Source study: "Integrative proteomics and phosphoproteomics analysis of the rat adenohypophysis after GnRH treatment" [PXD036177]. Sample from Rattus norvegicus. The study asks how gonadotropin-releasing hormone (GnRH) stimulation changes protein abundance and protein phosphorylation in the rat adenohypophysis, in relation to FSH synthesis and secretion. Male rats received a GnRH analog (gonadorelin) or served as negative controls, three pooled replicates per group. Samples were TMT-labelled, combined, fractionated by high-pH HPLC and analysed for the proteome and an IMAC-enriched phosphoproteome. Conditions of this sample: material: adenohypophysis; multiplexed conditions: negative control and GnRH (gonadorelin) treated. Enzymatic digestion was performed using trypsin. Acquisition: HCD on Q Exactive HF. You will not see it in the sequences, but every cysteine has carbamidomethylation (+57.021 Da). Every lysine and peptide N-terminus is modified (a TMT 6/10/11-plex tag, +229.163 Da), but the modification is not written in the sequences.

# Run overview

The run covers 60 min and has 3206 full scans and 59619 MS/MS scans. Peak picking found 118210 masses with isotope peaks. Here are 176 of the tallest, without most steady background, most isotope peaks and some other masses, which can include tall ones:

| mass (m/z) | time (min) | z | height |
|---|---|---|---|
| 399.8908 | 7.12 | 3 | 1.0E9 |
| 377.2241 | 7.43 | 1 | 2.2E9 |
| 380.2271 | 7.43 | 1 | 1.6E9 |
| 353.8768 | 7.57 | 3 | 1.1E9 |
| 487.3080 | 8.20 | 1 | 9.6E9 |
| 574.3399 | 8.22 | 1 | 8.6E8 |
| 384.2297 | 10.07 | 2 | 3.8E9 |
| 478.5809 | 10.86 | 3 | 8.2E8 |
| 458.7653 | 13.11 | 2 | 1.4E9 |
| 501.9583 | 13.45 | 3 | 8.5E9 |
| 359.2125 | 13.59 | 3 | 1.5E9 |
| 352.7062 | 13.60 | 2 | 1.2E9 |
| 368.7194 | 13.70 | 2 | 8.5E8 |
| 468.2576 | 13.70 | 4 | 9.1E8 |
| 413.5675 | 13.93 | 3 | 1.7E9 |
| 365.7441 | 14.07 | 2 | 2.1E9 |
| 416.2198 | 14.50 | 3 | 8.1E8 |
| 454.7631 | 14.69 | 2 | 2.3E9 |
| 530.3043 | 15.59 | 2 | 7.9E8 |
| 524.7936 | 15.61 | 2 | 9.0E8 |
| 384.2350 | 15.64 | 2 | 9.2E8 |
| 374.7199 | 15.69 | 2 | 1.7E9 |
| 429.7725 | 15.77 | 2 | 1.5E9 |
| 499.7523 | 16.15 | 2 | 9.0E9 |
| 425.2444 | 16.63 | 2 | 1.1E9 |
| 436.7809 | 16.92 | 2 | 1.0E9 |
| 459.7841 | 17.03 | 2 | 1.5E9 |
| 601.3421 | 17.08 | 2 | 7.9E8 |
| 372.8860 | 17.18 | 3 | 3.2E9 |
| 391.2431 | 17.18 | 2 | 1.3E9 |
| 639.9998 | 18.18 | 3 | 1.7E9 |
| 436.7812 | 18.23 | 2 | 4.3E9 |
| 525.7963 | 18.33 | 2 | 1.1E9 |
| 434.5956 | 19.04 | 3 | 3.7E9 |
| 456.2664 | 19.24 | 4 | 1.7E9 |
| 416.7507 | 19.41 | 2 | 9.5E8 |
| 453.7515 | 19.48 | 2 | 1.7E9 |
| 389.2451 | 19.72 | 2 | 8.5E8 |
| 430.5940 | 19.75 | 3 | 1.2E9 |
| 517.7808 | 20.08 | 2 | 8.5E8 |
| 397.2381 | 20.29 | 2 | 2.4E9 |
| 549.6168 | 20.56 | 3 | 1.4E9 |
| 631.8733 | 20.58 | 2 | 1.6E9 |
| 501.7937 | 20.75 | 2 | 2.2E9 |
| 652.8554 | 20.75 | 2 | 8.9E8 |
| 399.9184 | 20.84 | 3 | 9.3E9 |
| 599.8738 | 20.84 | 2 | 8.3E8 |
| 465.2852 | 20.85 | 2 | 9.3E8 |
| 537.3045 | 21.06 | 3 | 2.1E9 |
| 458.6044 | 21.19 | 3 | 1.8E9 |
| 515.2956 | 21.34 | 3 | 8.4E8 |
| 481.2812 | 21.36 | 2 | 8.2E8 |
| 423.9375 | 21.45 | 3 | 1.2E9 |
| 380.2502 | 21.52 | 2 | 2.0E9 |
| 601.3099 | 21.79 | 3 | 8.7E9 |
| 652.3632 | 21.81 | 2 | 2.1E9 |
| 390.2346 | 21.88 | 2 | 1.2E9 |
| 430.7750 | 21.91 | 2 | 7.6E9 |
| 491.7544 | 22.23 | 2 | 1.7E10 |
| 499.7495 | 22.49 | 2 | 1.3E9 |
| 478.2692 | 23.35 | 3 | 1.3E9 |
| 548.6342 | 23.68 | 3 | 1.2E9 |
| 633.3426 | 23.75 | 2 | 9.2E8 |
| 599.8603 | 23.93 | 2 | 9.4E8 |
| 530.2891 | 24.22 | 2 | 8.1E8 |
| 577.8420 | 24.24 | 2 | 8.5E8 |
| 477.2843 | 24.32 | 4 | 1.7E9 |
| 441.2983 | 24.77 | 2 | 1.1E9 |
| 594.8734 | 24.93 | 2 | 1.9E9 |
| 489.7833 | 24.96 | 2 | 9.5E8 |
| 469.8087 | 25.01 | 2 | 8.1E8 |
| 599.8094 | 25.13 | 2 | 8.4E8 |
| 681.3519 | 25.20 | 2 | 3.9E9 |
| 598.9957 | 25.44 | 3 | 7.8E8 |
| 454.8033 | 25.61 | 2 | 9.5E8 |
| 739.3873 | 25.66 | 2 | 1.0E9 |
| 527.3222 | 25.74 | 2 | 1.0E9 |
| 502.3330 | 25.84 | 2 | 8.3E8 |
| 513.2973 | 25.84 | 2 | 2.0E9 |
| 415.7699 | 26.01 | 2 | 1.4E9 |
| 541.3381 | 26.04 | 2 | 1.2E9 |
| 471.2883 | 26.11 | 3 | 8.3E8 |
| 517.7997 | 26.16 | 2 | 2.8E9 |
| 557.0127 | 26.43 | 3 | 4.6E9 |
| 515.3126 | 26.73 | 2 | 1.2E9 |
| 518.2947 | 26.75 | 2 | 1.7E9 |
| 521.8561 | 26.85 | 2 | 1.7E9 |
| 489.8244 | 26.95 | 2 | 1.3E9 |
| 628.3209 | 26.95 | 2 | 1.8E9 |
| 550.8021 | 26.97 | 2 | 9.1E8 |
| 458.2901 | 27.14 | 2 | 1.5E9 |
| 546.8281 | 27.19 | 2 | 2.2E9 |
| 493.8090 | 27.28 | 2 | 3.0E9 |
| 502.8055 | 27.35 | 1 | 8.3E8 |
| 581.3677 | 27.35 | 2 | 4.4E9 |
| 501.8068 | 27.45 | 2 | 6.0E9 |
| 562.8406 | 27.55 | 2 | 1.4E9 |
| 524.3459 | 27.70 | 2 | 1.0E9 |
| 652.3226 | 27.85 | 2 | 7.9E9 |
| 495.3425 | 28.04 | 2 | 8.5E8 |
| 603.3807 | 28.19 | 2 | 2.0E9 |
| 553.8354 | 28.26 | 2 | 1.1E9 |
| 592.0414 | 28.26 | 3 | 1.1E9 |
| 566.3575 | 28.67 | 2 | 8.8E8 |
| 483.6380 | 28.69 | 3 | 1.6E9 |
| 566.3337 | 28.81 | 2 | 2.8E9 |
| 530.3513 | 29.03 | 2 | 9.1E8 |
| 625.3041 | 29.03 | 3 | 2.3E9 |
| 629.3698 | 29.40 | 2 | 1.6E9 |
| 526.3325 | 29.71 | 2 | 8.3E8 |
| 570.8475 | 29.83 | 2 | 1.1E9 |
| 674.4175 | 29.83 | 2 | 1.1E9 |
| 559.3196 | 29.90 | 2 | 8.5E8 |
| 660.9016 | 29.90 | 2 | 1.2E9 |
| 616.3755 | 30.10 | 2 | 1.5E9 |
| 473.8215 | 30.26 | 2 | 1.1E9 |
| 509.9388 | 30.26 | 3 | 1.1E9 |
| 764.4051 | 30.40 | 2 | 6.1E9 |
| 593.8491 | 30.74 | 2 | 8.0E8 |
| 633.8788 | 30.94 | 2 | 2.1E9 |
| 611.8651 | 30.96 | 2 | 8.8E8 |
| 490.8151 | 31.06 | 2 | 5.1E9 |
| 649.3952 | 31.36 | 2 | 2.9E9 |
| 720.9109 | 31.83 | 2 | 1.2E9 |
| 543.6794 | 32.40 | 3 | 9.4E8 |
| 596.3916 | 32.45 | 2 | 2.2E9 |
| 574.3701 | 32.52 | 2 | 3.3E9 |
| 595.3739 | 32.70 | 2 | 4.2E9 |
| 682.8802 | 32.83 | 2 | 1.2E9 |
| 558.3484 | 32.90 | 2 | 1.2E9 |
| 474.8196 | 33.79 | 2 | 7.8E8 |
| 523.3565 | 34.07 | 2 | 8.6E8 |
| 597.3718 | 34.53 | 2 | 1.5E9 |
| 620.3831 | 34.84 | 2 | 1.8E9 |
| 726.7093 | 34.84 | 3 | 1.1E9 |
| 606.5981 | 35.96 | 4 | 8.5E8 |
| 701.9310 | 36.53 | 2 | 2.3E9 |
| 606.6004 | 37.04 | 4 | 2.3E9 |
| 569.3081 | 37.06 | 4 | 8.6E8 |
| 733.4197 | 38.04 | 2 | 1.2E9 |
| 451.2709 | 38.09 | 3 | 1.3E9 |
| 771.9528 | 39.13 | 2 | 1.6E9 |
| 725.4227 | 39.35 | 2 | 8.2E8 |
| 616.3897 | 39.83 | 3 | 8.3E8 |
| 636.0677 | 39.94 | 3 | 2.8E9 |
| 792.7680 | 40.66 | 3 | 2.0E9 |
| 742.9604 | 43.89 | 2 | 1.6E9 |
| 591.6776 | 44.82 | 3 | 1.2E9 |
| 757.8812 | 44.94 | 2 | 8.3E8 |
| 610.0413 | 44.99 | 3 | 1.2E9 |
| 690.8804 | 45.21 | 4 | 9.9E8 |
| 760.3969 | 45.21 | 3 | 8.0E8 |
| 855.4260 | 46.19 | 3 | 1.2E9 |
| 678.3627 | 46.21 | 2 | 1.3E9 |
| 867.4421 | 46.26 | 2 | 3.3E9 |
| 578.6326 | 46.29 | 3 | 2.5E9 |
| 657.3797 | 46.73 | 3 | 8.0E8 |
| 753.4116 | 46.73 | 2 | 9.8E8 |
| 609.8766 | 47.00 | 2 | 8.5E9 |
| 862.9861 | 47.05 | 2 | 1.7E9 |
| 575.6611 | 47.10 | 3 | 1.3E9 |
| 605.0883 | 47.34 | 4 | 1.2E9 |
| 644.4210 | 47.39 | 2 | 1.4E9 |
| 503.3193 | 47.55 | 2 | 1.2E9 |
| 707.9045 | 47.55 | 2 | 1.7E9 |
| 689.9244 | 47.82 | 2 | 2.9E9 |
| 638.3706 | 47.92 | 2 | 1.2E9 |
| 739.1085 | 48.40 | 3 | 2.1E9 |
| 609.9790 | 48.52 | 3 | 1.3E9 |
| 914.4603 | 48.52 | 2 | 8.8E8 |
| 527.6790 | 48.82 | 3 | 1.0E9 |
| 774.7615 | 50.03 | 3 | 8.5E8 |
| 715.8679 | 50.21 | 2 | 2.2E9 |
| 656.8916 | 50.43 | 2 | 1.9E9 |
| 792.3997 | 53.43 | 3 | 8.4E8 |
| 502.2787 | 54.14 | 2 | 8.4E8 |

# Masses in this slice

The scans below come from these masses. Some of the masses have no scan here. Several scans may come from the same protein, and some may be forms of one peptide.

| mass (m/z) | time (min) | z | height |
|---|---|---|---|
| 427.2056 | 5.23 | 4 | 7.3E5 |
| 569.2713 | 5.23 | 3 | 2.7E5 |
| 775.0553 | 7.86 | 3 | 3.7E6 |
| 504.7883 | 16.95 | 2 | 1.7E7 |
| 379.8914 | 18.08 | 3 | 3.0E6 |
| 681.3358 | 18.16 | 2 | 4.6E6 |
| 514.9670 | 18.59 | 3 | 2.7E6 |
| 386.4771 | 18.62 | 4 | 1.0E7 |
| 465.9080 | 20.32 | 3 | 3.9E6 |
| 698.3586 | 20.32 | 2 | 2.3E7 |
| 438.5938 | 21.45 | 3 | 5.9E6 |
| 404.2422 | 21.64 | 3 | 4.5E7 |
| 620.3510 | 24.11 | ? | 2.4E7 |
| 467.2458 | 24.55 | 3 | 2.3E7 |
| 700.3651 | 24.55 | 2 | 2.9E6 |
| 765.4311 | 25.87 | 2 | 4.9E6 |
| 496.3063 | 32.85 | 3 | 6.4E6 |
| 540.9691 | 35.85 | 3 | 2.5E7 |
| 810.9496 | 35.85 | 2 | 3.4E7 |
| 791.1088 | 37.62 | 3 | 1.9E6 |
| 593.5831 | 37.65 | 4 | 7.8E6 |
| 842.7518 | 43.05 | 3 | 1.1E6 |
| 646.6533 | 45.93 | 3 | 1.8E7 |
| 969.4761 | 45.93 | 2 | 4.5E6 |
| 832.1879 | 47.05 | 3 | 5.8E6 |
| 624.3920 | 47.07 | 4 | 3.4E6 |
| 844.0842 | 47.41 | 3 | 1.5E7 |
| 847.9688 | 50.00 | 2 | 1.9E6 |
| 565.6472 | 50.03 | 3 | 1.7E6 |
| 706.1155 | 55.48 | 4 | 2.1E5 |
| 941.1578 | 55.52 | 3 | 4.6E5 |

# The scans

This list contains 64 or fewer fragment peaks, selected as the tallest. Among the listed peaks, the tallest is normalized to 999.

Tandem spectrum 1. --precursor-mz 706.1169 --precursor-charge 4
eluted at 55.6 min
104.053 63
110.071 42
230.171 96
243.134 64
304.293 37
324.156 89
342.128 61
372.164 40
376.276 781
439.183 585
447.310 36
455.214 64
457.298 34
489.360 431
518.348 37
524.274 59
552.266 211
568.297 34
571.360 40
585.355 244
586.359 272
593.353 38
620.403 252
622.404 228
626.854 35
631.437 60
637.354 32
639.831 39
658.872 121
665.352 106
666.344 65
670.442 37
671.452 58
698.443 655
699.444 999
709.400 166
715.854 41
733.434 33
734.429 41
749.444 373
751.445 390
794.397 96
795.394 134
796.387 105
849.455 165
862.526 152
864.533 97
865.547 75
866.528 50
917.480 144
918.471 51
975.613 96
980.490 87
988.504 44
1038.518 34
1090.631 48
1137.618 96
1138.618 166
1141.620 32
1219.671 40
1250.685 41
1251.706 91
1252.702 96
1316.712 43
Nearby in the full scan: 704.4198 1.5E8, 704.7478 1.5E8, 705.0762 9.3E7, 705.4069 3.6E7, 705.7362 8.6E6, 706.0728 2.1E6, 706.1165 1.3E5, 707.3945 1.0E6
Annotation:
376.276	y1
917.480	y6
988.504	y7
715.854	y11^2+
571.360	b3
734.429	b4
849.455	b5
980.490	b6
104.053	imm M
110.071	imm H
230.171	intact tag
Call: EVIYDMLNALAAYHAPEEADK (good)
Protein: E3 ubiquitin-protein ligase HUWE1 (Huwe1, P51593)

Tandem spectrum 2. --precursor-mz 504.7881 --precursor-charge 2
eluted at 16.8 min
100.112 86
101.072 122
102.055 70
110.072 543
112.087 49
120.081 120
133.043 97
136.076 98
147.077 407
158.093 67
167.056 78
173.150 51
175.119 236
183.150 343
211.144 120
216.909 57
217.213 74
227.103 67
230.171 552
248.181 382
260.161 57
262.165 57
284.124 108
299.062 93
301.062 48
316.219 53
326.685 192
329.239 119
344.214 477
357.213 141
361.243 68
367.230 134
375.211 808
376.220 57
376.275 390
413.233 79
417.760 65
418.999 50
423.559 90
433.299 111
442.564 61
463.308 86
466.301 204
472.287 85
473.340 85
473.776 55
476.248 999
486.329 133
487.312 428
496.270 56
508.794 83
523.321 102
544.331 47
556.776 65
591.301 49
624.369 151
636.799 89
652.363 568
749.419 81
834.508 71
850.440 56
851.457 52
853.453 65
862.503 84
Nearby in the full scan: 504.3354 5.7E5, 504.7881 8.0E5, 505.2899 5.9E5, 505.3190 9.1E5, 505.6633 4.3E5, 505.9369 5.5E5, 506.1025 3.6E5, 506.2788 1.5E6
Annotation:
147.077	y1
260.161	y2
357.213	y3
329.239	b1
466.301	b2
523.321	b3
652.363	b4
326.685	b4^2+
749.419	b5
375.211	b5^2+
862.503	b6
624.369	a4
834.508	a6
284.124	internal GEP
101.072	imm Q
102.055	imm E
110.072	imm H
230.171	intact tag
Call: VHGEPIQ (firm)
Protein: Sad1 and UNC84 domain containing 1 (Sun1, A0A8I6A5F2)

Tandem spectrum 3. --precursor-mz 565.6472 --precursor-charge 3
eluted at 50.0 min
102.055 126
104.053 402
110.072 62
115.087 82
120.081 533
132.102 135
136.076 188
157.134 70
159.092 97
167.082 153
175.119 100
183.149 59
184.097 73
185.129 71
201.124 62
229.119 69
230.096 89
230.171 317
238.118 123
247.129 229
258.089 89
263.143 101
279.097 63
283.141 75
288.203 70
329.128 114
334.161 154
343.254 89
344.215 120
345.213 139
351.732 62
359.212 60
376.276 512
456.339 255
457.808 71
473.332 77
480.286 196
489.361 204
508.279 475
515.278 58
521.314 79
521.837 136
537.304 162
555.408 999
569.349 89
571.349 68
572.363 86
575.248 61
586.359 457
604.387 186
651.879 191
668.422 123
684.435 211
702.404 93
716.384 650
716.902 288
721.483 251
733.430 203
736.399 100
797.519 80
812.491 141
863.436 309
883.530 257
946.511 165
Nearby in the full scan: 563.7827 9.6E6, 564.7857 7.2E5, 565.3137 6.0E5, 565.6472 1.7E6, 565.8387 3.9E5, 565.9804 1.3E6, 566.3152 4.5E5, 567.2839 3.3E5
Annotation:
376.276	y1
489.361	y2
604.387	y3
733.430	y4
359.212	b1
863.436	b5
102.055	imm E
120.081	imm F
230.171	intact tag
Call: ELEDFVEDLK (firm)
Protein: Enhancer trap locus 4 (Etl4, A0A8I6GEH8)

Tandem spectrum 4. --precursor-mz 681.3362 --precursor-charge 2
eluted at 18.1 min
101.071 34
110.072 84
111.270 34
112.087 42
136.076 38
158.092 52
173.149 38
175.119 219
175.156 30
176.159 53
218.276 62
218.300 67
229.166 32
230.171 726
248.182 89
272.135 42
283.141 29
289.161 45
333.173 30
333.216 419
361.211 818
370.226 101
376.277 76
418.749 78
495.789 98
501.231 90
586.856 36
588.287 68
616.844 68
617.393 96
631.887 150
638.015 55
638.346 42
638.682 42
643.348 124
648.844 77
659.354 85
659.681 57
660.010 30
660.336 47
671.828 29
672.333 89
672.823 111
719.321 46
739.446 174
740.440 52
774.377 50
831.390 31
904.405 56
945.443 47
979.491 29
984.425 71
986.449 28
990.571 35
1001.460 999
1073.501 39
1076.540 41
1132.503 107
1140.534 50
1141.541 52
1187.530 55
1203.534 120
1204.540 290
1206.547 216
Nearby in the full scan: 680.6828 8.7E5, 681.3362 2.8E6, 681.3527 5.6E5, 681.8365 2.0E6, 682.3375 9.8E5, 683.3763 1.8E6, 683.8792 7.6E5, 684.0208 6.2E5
Annotation:
175.119	y1
289.161	y2
588.287	y5
719.321	y6
904.405	y8
1001.460	y9
501.231	y9^2+
361.211	b1
643.348	b4
774.377	b5
831.390	b6
945.443	b7
1073.501	b8
1187.530	b9
158.092	y1-17
272.135	y2-17
984.425	y9-17
333.216	a1
672.333	precursor-18^2+
672.823	precursor-17^2+
283.141	internal PGQ
101.071	imm Q
112.087	imm R-17
230.171	intact tag
Call: MPGQMGNQNR (firm)
Protein: Large ribosomal subunit protein uL3m (Mrpl3_predicted, A6I2M5)

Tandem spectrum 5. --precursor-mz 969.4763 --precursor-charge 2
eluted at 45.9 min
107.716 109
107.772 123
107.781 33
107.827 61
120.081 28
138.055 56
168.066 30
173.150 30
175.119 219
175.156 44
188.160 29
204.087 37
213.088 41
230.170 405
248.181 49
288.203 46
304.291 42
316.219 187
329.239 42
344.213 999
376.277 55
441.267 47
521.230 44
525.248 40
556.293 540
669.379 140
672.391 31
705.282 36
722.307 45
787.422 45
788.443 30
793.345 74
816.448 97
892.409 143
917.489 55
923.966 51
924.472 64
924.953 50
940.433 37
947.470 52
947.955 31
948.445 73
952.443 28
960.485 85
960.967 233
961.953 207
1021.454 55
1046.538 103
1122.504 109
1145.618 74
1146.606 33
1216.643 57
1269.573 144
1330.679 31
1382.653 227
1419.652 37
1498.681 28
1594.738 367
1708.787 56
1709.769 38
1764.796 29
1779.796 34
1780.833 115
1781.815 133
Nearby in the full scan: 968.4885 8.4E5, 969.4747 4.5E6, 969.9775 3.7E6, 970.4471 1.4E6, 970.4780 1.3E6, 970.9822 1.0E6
Annotation:
175.119	y1
288.203	y2
722.307	y5
793.345	y6
892.409	y7
1021.454	y8
1122.504	y9
1269.573	y10
1382.653	y11
1594.738	y13
344.213	b1
441.267	b2
556.293	b3
669.379	b4
816.448	b5
917.489	b6
1046.538	b7
1145.618	b8
1216.643	b9
1330.679	b10
705.282	y5-17
316.219	a1
960.967	precursor-17^2+
213.088	internal PD
120.081	imm F
230.170	intact tag
Call: NPDIFTEVANCCIR (firm)
Protein: E3 ubiquitin-protein ligase HUWE1 (Huwe1, P51593)

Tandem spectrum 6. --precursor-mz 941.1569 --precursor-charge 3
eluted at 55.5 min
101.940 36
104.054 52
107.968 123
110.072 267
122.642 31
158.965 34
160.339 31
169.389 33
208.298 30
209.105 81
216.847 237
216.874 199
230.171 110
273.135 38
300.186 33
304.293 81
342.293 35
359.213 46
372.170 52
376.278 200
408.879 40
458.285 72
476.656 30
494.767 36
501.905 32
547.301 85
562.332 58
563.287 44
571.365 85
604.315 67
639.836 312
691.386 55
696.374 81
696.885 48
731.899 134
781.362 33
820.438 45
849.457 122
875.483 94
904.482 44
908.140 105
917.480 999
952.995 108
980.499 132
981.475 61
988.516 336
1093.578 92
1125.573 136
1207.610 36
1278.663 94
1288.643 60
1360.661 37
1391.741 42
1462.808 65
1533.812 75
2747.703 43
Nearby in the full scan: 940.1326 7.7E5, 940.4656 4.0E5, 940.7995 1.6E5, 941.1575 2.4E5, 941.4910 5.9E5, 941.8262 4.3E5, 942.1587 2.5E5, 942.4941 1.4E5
Same neutral mass as scan 1, at another charge and at about the same time. Recurring here: that scan's b3, b5, b6, y1, y6 and y7.
Annotation:
376.278	y1
562.332	y3
691.386	y4
820.438	y5
917.480	y6
988.516	y7
494.767	y7^2+
1125.573	y8
563.287	y8^2+
1288.643	y9
359.213	b1
458.285	b2
571.365	b3
849.457	b5
980.499	b6
1093.578	b7
1207.610	b8
1278.663	b9
1391.741	b10
1462.808	b11
1533.812	b12
952.995	b15^2+
209.105	internal HA
372.170	internal AYH
104.054	imm M
110.072	imm H
230.171	intact tag
Call: EVIYDMLNALAAYHAPEEADK (firm)
Protein: E3 ubiquitin-protein ligase HUWE1 (Huwe1, P51593)

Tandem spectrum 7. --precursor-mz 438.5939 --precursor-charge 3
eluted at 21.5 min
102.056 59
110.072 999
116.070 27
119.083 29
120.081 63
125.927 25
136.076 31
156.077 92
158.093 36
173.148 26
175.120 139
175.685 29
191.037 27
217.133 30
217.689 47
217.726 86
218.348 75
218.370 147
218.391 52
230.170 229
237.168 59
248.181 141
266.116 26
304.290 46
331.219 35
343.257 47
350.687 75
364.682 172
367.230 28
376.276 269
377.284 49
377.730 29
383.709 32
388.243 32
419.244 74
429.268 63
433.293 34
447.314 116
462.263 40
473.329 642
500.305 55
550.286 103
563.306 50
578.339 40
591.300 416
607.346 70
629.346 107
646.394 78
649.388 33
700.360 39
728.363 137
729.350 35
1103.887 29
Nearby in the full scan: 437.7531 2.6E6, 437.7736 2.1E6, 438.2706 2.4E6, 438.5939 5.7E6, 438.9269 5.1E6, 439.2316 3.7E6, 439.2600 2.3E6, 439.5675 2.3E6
Annotation:
376.276	y1
473.329	y2
237.168	y2^2+
331.219	b1
462.263	b2
591.300	b3
728.363	b4
364.682	b4^2+
563.306	a3
102.056	imm E
110.072	imm H
230.170	intact tag
Call: TMEHIPK (firm)
Protein: Sad1 and UNC84 domain containing 1 (Sun1, A0A8I6A5F2)

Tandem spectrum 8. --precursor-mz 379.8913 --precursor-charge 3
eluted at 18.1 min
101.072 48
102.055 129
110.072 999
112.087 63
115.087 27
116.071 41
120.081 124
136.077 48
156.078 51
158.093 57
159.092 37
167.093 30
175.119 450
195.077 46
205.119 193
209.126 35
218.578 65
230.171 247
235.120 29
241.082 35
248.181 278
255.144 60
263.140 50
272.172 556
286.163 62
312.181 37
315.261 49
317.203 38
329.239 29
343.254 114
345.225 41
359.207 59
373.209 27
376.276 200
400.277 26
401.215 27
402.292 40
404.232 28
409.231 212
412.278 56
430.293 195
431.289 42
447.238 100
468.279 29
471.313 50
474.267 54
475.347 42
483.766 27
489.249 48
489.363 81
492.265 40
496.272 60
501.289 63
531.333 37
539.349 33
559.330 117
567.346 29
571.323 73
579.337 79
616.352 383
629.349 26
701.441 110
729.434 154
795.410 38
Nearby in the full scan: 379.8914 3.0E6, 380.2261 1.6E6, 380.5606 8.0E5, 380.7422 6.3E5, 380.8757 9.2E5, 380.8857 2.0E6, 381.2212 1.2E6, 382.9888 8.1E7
Annotation:
175.119	y1
272.172	y2
409.231	y3
205.119	y3^2+
579.337	y5
795.410	y7
343.254	b1
559.330	b3
616.352	b4
729.434	b5
158.093	y1-17
255.144	y2-17
412.278	b2-18
315.261	a1
402.292	a2
531.333	a3
701.441	a5
235.120	internal HP
102.055	imm E
110.072	imm H
112.087	imm R-17
230.171	intact tag
Call: ISEGLHPR (firm)
Protein: T-complex protein 1 subunit zeta (Cct6a, F7ELS2)

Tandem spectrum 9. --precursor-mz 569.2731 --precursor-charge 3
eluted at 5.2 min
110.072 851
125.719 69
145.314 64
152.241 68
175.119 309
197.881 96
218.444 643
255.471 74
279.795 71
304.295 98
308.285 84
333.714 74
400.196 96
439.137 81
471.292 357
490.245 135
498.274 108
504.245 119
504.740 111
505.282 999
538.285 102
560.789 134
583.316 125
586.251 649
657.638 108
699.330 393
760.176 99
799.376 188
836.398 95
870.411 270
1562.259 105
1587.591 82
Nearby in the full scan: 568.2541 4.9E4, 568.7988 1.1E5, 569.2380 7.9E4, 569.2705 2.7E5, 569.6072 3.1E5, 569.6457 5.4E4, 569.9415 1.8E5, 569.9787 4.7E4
Annotation:
175.119	y1
586.251	y5
699.330	y6
836.398	y7
799.376	b5
400.196	b5^2+
870.411	b6
504.245	b7^2+
560.789	b8^2+
110.072	imm H
Call: SHESEAHLGHCGR (good)
Protein: Sad1 and UNC84 domain containing 1 (Sun1, A0A8I6A5F2)

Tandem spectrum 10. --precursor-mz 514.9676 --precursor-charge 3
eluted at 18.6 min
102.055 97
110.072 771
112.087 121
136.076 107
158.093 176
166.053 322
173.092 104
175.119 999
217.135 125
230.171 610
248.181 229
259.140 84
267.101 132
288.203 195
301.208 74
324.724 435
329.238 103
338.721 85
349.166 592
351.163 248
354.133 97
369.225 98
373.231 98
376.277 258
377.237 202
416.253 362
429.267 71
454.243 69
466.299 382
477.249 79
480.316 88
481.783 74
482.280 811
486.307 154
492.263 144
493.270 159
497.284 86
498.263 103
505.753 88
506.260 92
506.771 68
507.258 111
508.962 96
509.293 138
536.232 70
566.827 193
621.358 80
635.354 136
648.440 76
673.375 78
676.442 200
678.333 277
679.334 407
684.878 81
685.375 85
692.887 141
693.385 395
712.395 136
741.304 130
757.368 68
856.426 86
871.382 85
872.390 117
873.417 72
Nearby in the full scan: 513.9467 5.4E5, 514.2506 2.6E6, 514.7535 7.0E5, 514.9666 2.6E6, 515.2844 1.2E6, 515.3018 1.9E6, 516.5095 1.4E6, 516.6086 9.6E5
Annotation:
175.119	y1
712.395	y6
416.253	b3^2+
566.827	b6^2+
635.354	b7^2+
158.093	y1-17
508.962	precursor-18^3+
509.293	precursor-17^3+
102.055	imm E
110.072	imm H
112.087	imm R-17
230.171	intact tag
Call: KEDMAVHVR (good)
Protein: E3 ubiquitin-protein ligase HUWE1 (Huwe1, P51593)

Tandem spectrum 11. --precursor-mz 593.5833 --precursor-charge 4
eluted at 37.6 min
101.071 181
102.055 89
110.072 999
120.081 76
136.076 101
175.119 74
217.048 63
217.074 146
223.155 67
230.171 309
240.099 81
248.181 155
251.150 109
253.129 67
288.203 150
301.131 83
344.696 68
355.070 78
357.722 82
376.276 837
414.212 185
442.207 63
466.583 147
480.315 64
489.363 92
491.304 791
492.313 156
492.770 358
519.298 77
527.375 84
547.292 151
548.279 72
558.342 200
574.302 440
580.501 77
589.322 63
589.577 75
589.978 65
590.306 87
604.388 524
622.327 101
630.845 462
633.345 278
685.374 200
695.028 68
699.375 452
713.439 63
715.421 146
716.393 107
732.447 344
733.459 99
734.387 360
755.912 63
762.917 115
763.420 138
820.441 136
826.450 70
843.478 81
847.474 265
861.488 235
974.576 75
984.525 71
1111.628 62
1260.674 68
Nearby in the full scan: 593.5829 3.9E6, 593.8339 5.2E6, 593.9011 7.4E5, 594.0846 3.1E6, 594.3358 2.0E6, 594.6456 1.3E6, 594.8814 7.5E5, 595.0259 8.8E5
Annotation:
376.276	y1
491.304	y2
604.388	y3
732.447	y4
861.488	y5
974.576	y6
1111.628	y7
762.917	y10^2+
519.298	b3
633.345	b4
734.387	b5
847.474	b6
984.525	b7
492.770	b7^2+
574.302	b8^2+
1260.674	b9
630.845	b9^2+
699.375	b10^2+
466.583	b10^3+
755.912	b11^2+
820.441	b12^2+
547.292	b12^3+
589.978	b13^3+
715.421	y4-17
357.722	y4-18^2+
843.478	y5-18
622.327	b9-17^2+
589.322	precursor-17^4+
223.155	internal LH-28
251.150	internal LH
301.131	internal HY
414.212	internal LHY
101.071	imm Q
102.055	imm E
110.072	imm H
136.076	imm Y
230.171	intact tag
589.577	precursor-17^4+ isotope
763.420	y10^2+ isotope
Call: TTSNTLHYIHIEQLDK (firm)
Protein: E3 ubiquitin-protein ligase HUWE1 (Huwe1, P51593)

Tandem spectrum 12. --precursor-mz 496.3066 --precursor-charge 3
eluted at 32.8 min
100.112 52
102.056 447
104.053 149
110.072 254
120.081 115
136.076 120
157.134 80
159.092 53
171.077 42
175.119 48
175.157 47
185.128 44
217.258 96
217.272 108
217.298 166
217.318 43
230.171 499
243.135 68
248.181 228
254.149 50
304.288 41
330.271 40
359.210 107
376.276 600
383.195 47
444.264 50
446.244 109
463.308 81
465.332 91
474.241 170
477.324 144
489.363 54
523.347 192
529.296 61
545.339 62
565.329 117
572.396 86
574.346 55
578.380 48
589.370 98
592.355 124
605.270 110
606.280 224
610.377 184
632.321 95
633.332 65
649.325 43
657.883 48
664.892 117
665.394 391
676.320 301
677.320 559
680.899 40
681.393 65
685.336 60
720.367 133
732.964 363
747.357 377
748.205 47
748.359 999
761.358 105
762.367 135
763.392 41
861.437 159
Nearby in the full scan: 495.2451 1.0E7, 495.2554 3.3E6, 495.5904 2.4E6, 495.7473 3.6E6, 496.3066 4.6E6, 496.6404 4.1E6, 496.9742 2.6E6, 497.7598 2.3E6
Annotation: no assignments
Call: not identified

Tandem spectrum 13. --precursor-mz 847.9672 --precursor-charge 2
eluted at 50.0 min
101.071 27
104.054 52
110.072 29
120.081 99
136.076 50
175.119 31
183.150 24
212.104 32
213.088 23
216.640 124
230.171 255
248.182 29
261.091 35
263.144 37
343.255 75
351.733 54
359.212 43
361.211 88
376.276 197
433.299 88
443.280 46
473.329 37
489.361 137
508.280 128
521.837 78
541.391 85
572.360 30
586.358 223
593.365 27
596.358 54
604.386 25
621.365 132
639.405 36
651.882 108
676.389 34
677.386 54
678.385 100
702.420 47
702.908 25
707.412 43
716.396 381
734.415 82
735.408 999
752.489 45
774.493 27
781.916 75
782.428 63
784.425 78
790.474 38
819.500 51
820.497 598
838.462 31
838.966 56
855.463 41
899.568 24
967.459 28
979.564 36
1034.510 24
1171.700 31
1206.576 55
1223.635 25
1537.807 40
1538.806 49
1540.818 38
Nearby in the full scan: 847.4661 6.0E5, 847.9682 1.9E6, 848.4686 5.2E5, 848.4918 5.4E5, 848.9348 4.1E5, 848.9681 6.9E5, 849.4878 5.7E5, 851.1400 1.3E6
Same neutral mass as scan 3, in a different charge state and at about the same time. Shared peaks include scan 3's b1, y1, y2 and y3.
Annotation:
376.276	y1
489.361	y2
604.386	y3
979.564	y6
1223.635	y8
359.212	b1
1206.576	b8
716.396	y4-17
838.966	precursor-18^2+
120.081	imm F
230.171	intact tag
Call: ELEDFVEDLK (firm)
Protein: Enhancer trap locus 4 (Etl4, A0A8I6GEH8)

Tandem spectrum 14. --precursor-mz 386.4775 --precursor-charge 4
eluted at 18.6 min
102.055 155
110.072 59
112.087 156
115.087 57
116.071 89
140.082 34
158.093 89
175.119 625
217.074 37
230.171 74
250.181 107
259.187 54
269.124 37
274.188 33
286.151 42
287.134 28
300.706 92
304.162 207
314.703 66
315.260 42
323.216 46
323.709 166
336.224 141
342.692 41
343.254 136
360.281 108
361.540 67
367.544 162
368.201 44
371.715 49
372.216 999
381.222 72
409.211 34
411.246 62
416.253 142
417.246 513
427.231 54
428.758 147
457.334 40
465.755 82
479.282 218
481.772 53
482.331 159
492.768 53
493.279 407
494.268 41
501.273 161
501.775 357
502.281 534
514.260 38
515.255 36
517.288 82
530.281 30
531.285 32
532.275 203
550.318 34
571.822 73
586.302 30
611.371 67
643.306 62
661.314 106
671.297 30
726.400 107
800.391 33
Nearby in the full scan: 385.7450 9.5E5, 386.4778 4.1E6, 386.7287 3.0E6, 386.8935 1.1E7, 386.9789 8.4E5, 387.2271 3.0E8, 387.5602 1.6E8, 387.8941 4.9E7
Annotation:
175.119	y1
274.188	y2
411.246	y3
416.253	b3^2+
481.772	b4^2+
517.288	b5^2+
158.093	y1-17
102.055	imm E
110.072	imm H
112.087	imm R-17
230.171	intact tag
Call: KEDMAVHVR (firm)
Protein: E3 ubiquitin-protein ligase HUWE1 (Huwe1, P51593)

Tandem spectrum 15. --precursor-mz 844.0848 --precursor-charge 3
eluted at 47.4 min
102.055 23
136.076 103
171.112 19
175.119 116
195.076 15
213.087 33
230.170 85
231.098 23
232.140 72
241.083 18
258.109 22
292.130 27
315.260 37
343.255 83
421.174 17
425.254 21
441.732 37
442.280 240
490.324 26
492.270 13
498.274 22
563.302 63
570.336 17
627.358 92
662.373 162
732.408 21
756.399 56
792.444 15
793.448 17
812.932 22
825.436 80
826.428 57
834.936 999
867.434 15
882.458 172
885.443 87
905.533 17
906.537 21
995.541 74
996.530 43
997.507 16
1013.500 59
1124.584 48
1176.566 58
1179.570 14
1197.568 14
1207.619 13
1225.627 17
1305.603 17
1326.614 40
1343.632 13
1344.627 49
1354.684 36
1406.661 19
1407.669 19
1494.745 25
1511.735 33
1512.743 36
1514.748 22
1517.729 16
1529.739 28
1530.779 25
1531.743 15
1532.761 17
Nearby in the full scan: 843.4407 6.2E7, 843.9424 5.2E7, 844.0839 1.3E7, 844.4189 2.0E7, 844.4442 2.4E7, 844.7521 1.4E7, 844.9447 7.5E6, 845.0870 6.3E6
Annotation:
175.119	y1
232.140	y2
442.280	y4
570.336	y5
627.358	y6
756.399	y7
885.443	y8
1013.500	y9
1176.566	y10
1305.603	y11
1406.661	y12
492.270	b2
563.302	b3
662.373	b4
825.436	b5
882.458	b6
995.541	b7
1124.584	b8
1225.627	b9
1354.684	b10
1517.729	b11
425.254	y4-17
867.434	y8-18
1207.619	b9-18
171.112	internal AV
213.087	internal ET-18
231.098	internal ET
258.109	internal QE
292.130	internal YQ
421.174	internal EYQ
102.055	imm E
136.076	imm Y
230.170	intact tag
1407.669	y12 isotope
Call: DFAVYGLETEYQEEGQPLGR (firm)
Protein: Sad1 and UNC84 domain containing 1 (Sun1, A0A8I6A5F2)

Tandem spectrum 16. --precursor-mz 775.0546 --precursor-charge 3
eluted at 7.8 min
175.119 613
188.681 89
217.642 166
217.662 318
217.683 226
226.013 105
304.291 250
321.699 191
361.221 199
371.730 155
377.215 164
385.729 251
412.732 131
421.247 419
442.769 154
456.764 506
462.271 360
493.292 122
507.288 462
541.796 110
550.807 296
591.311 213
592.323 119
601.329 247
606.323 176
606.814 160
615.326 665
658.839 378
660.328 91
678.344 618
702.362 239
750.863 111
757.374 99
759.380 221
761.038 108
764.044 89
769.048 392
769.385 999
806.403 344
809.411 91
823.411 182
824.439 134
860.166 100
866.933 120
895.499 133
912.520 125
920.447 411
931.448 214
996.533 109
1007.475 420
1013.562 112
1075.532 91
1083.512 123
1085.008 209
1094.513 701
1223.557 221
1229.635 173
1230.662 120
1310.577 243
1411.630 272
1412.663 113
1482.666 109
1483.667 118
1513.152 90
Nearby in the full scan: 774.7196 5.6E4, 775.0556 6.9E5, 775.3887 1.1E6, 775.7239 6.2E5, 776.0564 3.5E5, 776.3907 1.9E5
Annotation:
175.119	y1
361.221	y3
462.271	y4
591.311	y5
678.344	y6
806.403	y7
920.447	y8
1007.475	y9
1094.513	y10
1223.557	y11
1310.577	y12
1411.630	y13
1482.666	y14
321.699	b3^2+
385.729	b4^2+
421.247	b5^2+
912.520	b6
456.764	b6^2+
1013.562	b7
507.288	b7^2+
550.807	b8^2+
1229.635	b9
615.326	b9^2+
658.839	b10^2+
702.362	b11^2+
759.380	b12^2+
823.411	b13^2+
866.933	b14^2+
931.448	b15^2+
660.328	y6-18
377.215	b4-17^2+
412.732	b5-17^2+
895.499	b6-17
996.533	b7-17
541.796	b8-18^2+
606.323	b9-18^2+
606.814	b9-17^2+
750.863	b12-17^2+
769.048	precursor-18^3+
769.385	precursor-17^3+
1483.667	y14 isotope
Call: RQQQAATSESSNQSETSVR (firm)
Protein: E3 ubiquitin-protein ligase HUWE1 (Huwe1, P51593)

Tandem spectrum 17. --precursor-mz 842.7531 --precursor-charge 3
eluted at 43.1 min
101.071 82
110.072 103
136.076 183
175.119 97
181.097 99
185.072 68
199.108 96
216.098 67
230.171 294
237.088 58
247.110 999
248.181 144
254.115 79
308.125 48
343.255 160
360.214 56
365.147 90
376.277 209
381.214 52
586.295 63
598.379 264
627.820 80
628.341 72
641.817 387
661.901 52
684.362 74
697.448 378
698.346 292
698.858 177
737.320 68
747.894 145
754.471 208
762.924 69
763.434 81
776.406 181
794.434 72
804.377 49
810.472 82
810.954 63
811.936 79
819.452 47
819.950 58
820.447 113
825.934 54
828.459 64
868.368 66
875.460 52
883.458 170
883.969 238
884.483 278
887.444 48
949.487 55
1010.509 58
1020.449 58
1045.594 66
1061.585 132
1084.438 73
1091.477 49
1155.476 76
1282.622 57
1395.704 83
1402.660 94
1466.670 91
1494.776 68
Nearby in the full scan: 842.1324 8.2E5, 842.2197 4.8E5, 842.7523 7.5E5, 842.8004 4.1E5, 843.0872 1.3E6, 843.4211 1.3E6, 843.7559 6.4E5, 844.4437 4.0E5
Annotation:
247.110	y2
794.434	b5
1010.509	b7
1282.622	b10
641.817	b10^2+
1395.704	b11
698.346	b11^2+
1494.776	b12
747.894	b12^2+
776.406	b13^2+
825.934	b14^2+
883.458	b15^2+
101.071	imm Q
110.072	imm H
230.171	intact tag
Call: VQAEHSESGQLVGVDLNTGEPM (good)
Protein: T-complex protein 1 subunit zeta (Cct6a, F7ELS2)

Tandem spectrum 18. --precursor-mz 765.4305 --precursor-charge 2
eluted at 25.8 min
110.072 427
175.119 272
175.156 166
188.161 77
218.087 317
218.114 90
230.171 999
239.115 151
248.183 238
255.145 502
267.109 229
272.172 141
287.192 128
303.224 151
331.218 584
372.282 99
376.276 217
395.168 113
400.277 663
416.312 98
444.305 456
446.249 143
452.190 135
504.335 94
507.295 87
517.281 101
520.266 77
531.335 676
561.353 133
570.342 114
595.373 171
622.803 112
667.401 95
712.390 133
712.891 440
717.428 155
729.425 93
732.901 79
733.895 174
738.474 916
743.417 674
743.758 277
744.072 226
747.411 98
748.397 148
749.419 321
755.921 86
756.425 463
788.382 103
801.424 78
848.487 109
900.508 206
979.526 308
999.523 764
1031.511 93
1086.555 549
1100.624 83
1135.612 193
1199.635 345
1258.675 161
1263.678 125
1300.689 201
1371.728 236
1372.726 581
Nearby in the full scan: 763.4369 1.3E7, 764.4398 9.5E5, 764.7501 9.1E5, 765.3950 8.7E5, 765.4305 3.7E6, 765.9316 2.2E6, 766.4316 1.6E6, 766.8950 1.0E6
Annotation:
175.119	y1
272.172	y2
517.281	y5
801.424	y8
999.523	y10
1086.555	y11
1199.635	y12
331.218	b1
444.305	b2
531.335	b3
729.425	b5
900.508	b7
1100.624	b9
1258.675	b11
255.145	y2-17
303.224	a1
416.312	a2
756.425	precursor-18^2+
230.171	intact tag
Call: TLSPTGNISSAPR (firm)
Protein: Sad1 and UNC84 domain containing 1 (Sun1, A0A8I6A5F2)

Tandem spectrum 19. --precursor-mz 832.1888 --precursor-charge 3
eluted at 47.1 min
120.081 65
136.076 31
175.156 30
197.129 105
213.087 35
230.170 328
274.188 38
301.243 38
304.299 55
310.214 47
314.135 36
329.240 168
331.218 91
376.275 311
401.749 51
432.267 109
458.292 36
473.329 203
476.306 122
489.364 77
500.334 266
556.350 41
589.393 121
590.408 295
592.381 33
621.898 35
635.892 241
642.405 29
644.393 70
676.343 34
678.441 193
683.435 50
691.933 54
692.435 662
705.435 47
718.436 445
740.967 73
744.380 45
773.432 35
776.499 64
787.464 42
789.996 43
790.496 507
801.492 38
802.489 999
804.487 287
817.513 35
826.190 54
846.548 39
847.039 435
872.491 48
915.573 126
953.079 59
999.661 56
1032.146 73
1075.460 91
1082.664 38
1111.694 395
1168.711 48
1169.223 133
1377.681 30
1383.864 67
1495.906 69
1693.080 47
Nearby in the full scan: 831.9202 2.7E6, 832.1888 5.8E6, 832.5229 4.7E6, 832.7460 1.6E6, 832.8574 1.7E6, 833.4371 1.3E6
Annotation:
376.275	y1
489.364	y2
590.408	y3
705.435	y4
802.489	y5
401.749	y5^2+
915.573	y6
458.292	y6^2+
1111.694	y8
556.350	y8^2+
1495.906	y12
1032.146	y15^2+
1082.664	y16^2+
331.218	b1
432.267	b2
642.405	b4
999.661	b5
500.334	b5^2+
592.381	b7^2+
635.892	b8^2+
1383.864	b9
692.435	b9^2+
740.967	b10^2+
790.496	b11^2+
1693.080	b12
847.039	b12^2+
953.079	b14^2+
683.435	b9-18^2+
826.190	precursor-18^3+
197.129	internal PV
213.087	internal PD
310.214	internal LPV
314.135	internal PDT
230.170	intact tag
Call: TTPLKPSSLPVIPDTIK (firm)
Protein: E3 ubiquitin-protein ligase HUWE1 (Huwe1, P51593)

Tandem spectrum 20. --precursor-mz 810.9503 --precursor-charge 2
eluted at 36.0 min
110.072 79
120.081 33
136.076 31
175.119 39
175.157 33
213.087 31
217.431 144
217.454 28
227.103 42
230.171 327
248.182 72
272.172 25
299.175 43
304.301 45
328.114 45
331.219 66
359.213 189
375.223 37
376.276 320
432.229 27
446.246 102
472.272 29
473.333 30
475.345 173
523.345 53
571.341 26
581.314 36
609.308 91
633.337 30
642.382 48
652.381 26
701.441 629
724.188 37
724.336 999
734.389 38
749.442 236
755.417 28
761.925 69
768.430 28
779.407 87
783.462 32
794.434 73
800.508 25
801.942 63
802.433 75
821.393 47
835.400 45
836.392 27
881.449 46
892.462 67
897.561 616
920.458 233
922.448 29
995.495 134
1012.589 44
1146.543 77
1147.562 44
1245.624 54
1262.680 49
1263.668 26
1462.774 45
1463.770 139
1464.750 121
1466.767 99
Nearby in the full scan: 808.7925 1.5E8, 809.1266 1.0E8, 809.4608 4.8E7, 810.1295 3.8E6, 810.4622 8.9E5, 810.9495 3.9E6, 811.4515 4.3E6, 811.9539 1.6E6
Annotation:
376.276	y1
475.345	y2
701.441	y4
800.508	y5
897.561	y6
1012.589	y7
1262.680	y9
359.213	b1
446.246	b2
609.308	b3
724.336	b4
821.393	b5
920.458	b6
1146.543	b8
1245.624	b9
331.219	a1
581.314	a3
892.462	a6
801.942	precursor-18^2+
802.433	precursor-17^2+
213.087	internal DP
227.103	internal PE
136.076	imm Y
230.171	intact tag
Call: ESYDPVPEVK (firm)
Protein: Hydroxysteroid dehydrogenase-like protein 2 (Hsdl2, Q4V8F9)

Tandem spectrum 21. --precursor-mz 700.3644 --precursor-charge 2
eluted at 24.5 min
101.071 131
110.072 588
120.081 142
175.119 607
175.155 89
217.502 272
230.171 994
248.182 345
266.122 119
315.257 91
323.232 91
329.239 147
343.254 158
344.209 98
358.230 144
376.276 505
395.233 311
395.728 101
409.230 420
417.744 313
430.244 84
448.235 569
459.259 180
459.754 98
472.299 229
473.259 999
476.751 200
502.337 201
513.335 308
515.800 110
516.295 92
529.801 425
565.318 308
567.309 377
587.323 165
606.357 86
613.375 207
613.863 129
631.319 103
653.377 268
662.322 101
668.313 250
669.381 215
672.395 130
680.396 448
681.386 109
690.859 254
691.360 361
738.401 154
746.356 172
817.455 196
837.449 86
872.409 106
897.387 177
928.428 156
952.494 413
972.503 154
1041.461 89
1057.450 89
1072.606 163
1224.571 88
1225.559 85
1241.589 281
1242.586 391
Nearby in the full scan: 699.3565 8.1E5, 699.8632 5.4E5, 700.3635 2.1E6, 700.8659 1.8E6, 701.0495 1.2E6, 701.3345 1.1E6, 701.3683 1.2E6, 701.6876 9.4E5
Annotation:
175.119	y1
448.235	y3
662.322	y5
928.428	y7
343.254	b1
472.299	b2
738.401	b4
952.494	b6
476.751	b6^2+
315.257	a1
691.360	precursor-18^2+
110.072	imm H
230.171	intact tag
Call: LEHEVDLCR (good)
Protein: E3 ubiquitin-protein ligase HUWE1 (Huwe1, P51593)

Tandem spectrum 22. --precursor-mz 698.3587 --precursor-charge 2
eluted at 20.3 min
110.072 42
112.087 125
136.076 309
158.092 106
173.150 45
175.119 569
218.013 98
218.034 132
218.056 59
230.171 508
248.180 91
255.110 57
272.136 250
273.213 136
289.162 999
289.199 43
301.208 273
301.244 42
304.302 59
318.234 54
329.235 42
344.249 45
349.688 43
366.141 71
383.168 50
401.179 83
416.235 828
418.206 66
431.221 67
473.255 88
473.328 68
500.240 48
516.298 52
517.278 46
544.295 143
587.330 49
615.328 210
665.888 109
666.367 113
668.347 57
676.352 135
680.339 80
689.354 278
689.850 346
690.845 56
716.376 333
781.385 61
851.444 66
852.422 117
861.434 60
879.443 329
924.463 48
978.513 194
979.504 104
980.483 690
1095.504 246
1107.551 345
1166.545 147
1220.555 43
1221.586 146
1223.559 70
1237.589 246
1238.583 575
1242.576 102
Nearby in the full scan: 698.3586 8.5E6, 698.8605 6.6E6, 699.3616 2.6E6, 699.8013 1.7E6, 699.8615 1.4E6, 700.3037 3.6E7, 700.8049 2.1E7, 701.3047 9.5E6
Annotation:
175.119	y1
289.162	y2
418.206	y3
517.278	y4
680.339	y5
781.385	y6
852.422	y7
980.483	y9
1095.504	y10
301.208	b1
416.235	b2
473.255	b3
544.295	b4
615.328	b5
716.376	b6
879.443	b7
978.513	b8
1107.551	b9
1221.586	b10
158.092	y1-17
272.136	y2-17
401.179	y3-17
500.240	y4-17
861.434	b7-18
273.213	a1
516.298	a4
851.444	a7
689.354	precursor-18^2+
689.850	precursor-17^2+
112.087	imm R-17
136.076	imm Y
230.171	intact tag
Call: ADGAATYVENR (firm)
Protein: sphingosine kinase (Sphk2, A6JB73)

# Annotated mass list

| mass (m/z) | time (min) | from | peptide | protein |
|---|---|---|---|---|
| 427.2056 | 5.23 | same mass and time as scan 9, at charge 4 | SHESEAHLGHCGR | Sun1 |
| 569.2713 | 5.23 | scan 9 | SHESEAHLGHCGR | Sun1 |
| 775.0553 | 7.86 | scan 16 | RQQQAATSESSNQSETSVR | Huwe1 |
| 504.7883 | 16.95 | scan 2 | VHGEPIQ | Sun1 |
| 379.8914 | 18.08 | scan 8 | ISEGLHPR | Cct6a |
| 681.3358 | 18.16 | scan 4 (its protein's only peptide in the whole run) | MPGQMGNQNR | Large ribosomal subunit protein uL3m (A6I2M5) (rests on one peptide) |
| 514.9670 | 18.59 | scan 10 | KEDMAVHVR | Huwe1 |
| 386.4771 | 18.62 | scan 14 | KEDMAVHVR | Huwe1 |
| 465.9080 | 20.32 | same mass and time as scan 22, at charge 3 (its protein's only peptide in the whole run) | ADGAATYVENR | Sphk2 (rests on one peptide) |
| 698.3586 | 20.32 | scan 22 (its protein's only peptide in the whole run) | ADGAATYVENR | Sphk2 (rests on one peptide) |
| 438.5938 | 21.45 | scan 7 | TMEHIPK | Sun1 |
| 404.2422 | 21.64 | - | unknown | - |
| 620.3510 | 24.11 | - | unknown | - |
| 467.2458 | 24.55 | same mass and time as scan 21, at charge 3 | LEHEVDLCR | Huwe1 |
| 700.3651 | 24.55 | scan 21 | LEHEVDLCR | Huwe1 |
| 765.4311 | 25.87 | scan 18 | TLSPTGNISSAPR | Sun1 |
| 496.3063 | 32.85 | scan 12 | unknown | - |
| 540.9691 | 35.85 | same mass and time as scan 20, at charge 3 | ESYDPVPEVK | Hsdl2 |
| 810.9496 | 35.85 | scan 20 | ESYDPVPEVK | Hsdl2 |
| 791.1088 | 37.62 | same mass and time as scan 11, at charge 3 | TTSNTLHYIHIEQLDK | Huwe1 |
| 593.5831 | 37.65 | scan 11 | TTSNTLHYIHIEQLDK | Huwe1 |
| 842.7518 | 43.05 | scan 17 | VQAEHSESGQLVGVDLNTGEPM | Cct6a |
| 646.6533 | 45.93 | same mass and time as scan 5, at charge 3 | NPDIFTEVANCCIR | Huwe1 |
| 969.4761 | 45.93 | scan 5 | NPDIFTEVANCCIR | Huwe1 |
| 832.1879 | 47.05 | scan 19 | TTPLKPSSLPVIPDTIK | Huwe1 |
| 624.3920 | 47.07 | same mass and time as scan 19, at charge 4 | TTPLKPSSLPVIPDTIK | Huwe1 |
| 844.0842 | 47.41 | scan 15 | DFAVYGLETEYQEEGQPLGR | Sun1 |
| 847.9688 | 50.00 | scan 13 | ELEDFVEDLK | Etl4 |
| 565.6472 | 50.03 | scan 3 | ELEDFVEDLK | Etl4 |
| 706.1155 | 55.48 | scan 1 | EVIYDMLNALAAYHAPEEADK | Huwe1 |
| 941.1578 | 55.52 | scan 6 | EVIYDMLNALAAYHAPEEADK | Huwe1 |

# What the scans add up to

- Scans 1, 5, 6, 10, 11, 14, 16, 19 and 21: 7 peptides of E3 ubiquitin-protein ligase HUWE1 (Huwe1, P51593). These scans cover residues 216-231, 460-468, 1957-1970, 2003-2040, 3865-3883 and 4094-4102 of its 4454 residues.
- Scans 2, 7, 9, 15 and 18: 5 peptides of Sad1 and UNC84 domain containing 1 (Sun1, A0A8I6A5F2). These scans cover residues 311-323, 852-891 and 938-944 of its 944 residues.
- Scans 8 and 17: 2 peptides of T-complex protein 1 subunit zeta (Cct6a, F7ELS2). These scans cover residues 110-117 and 498-519 of its 563 residues.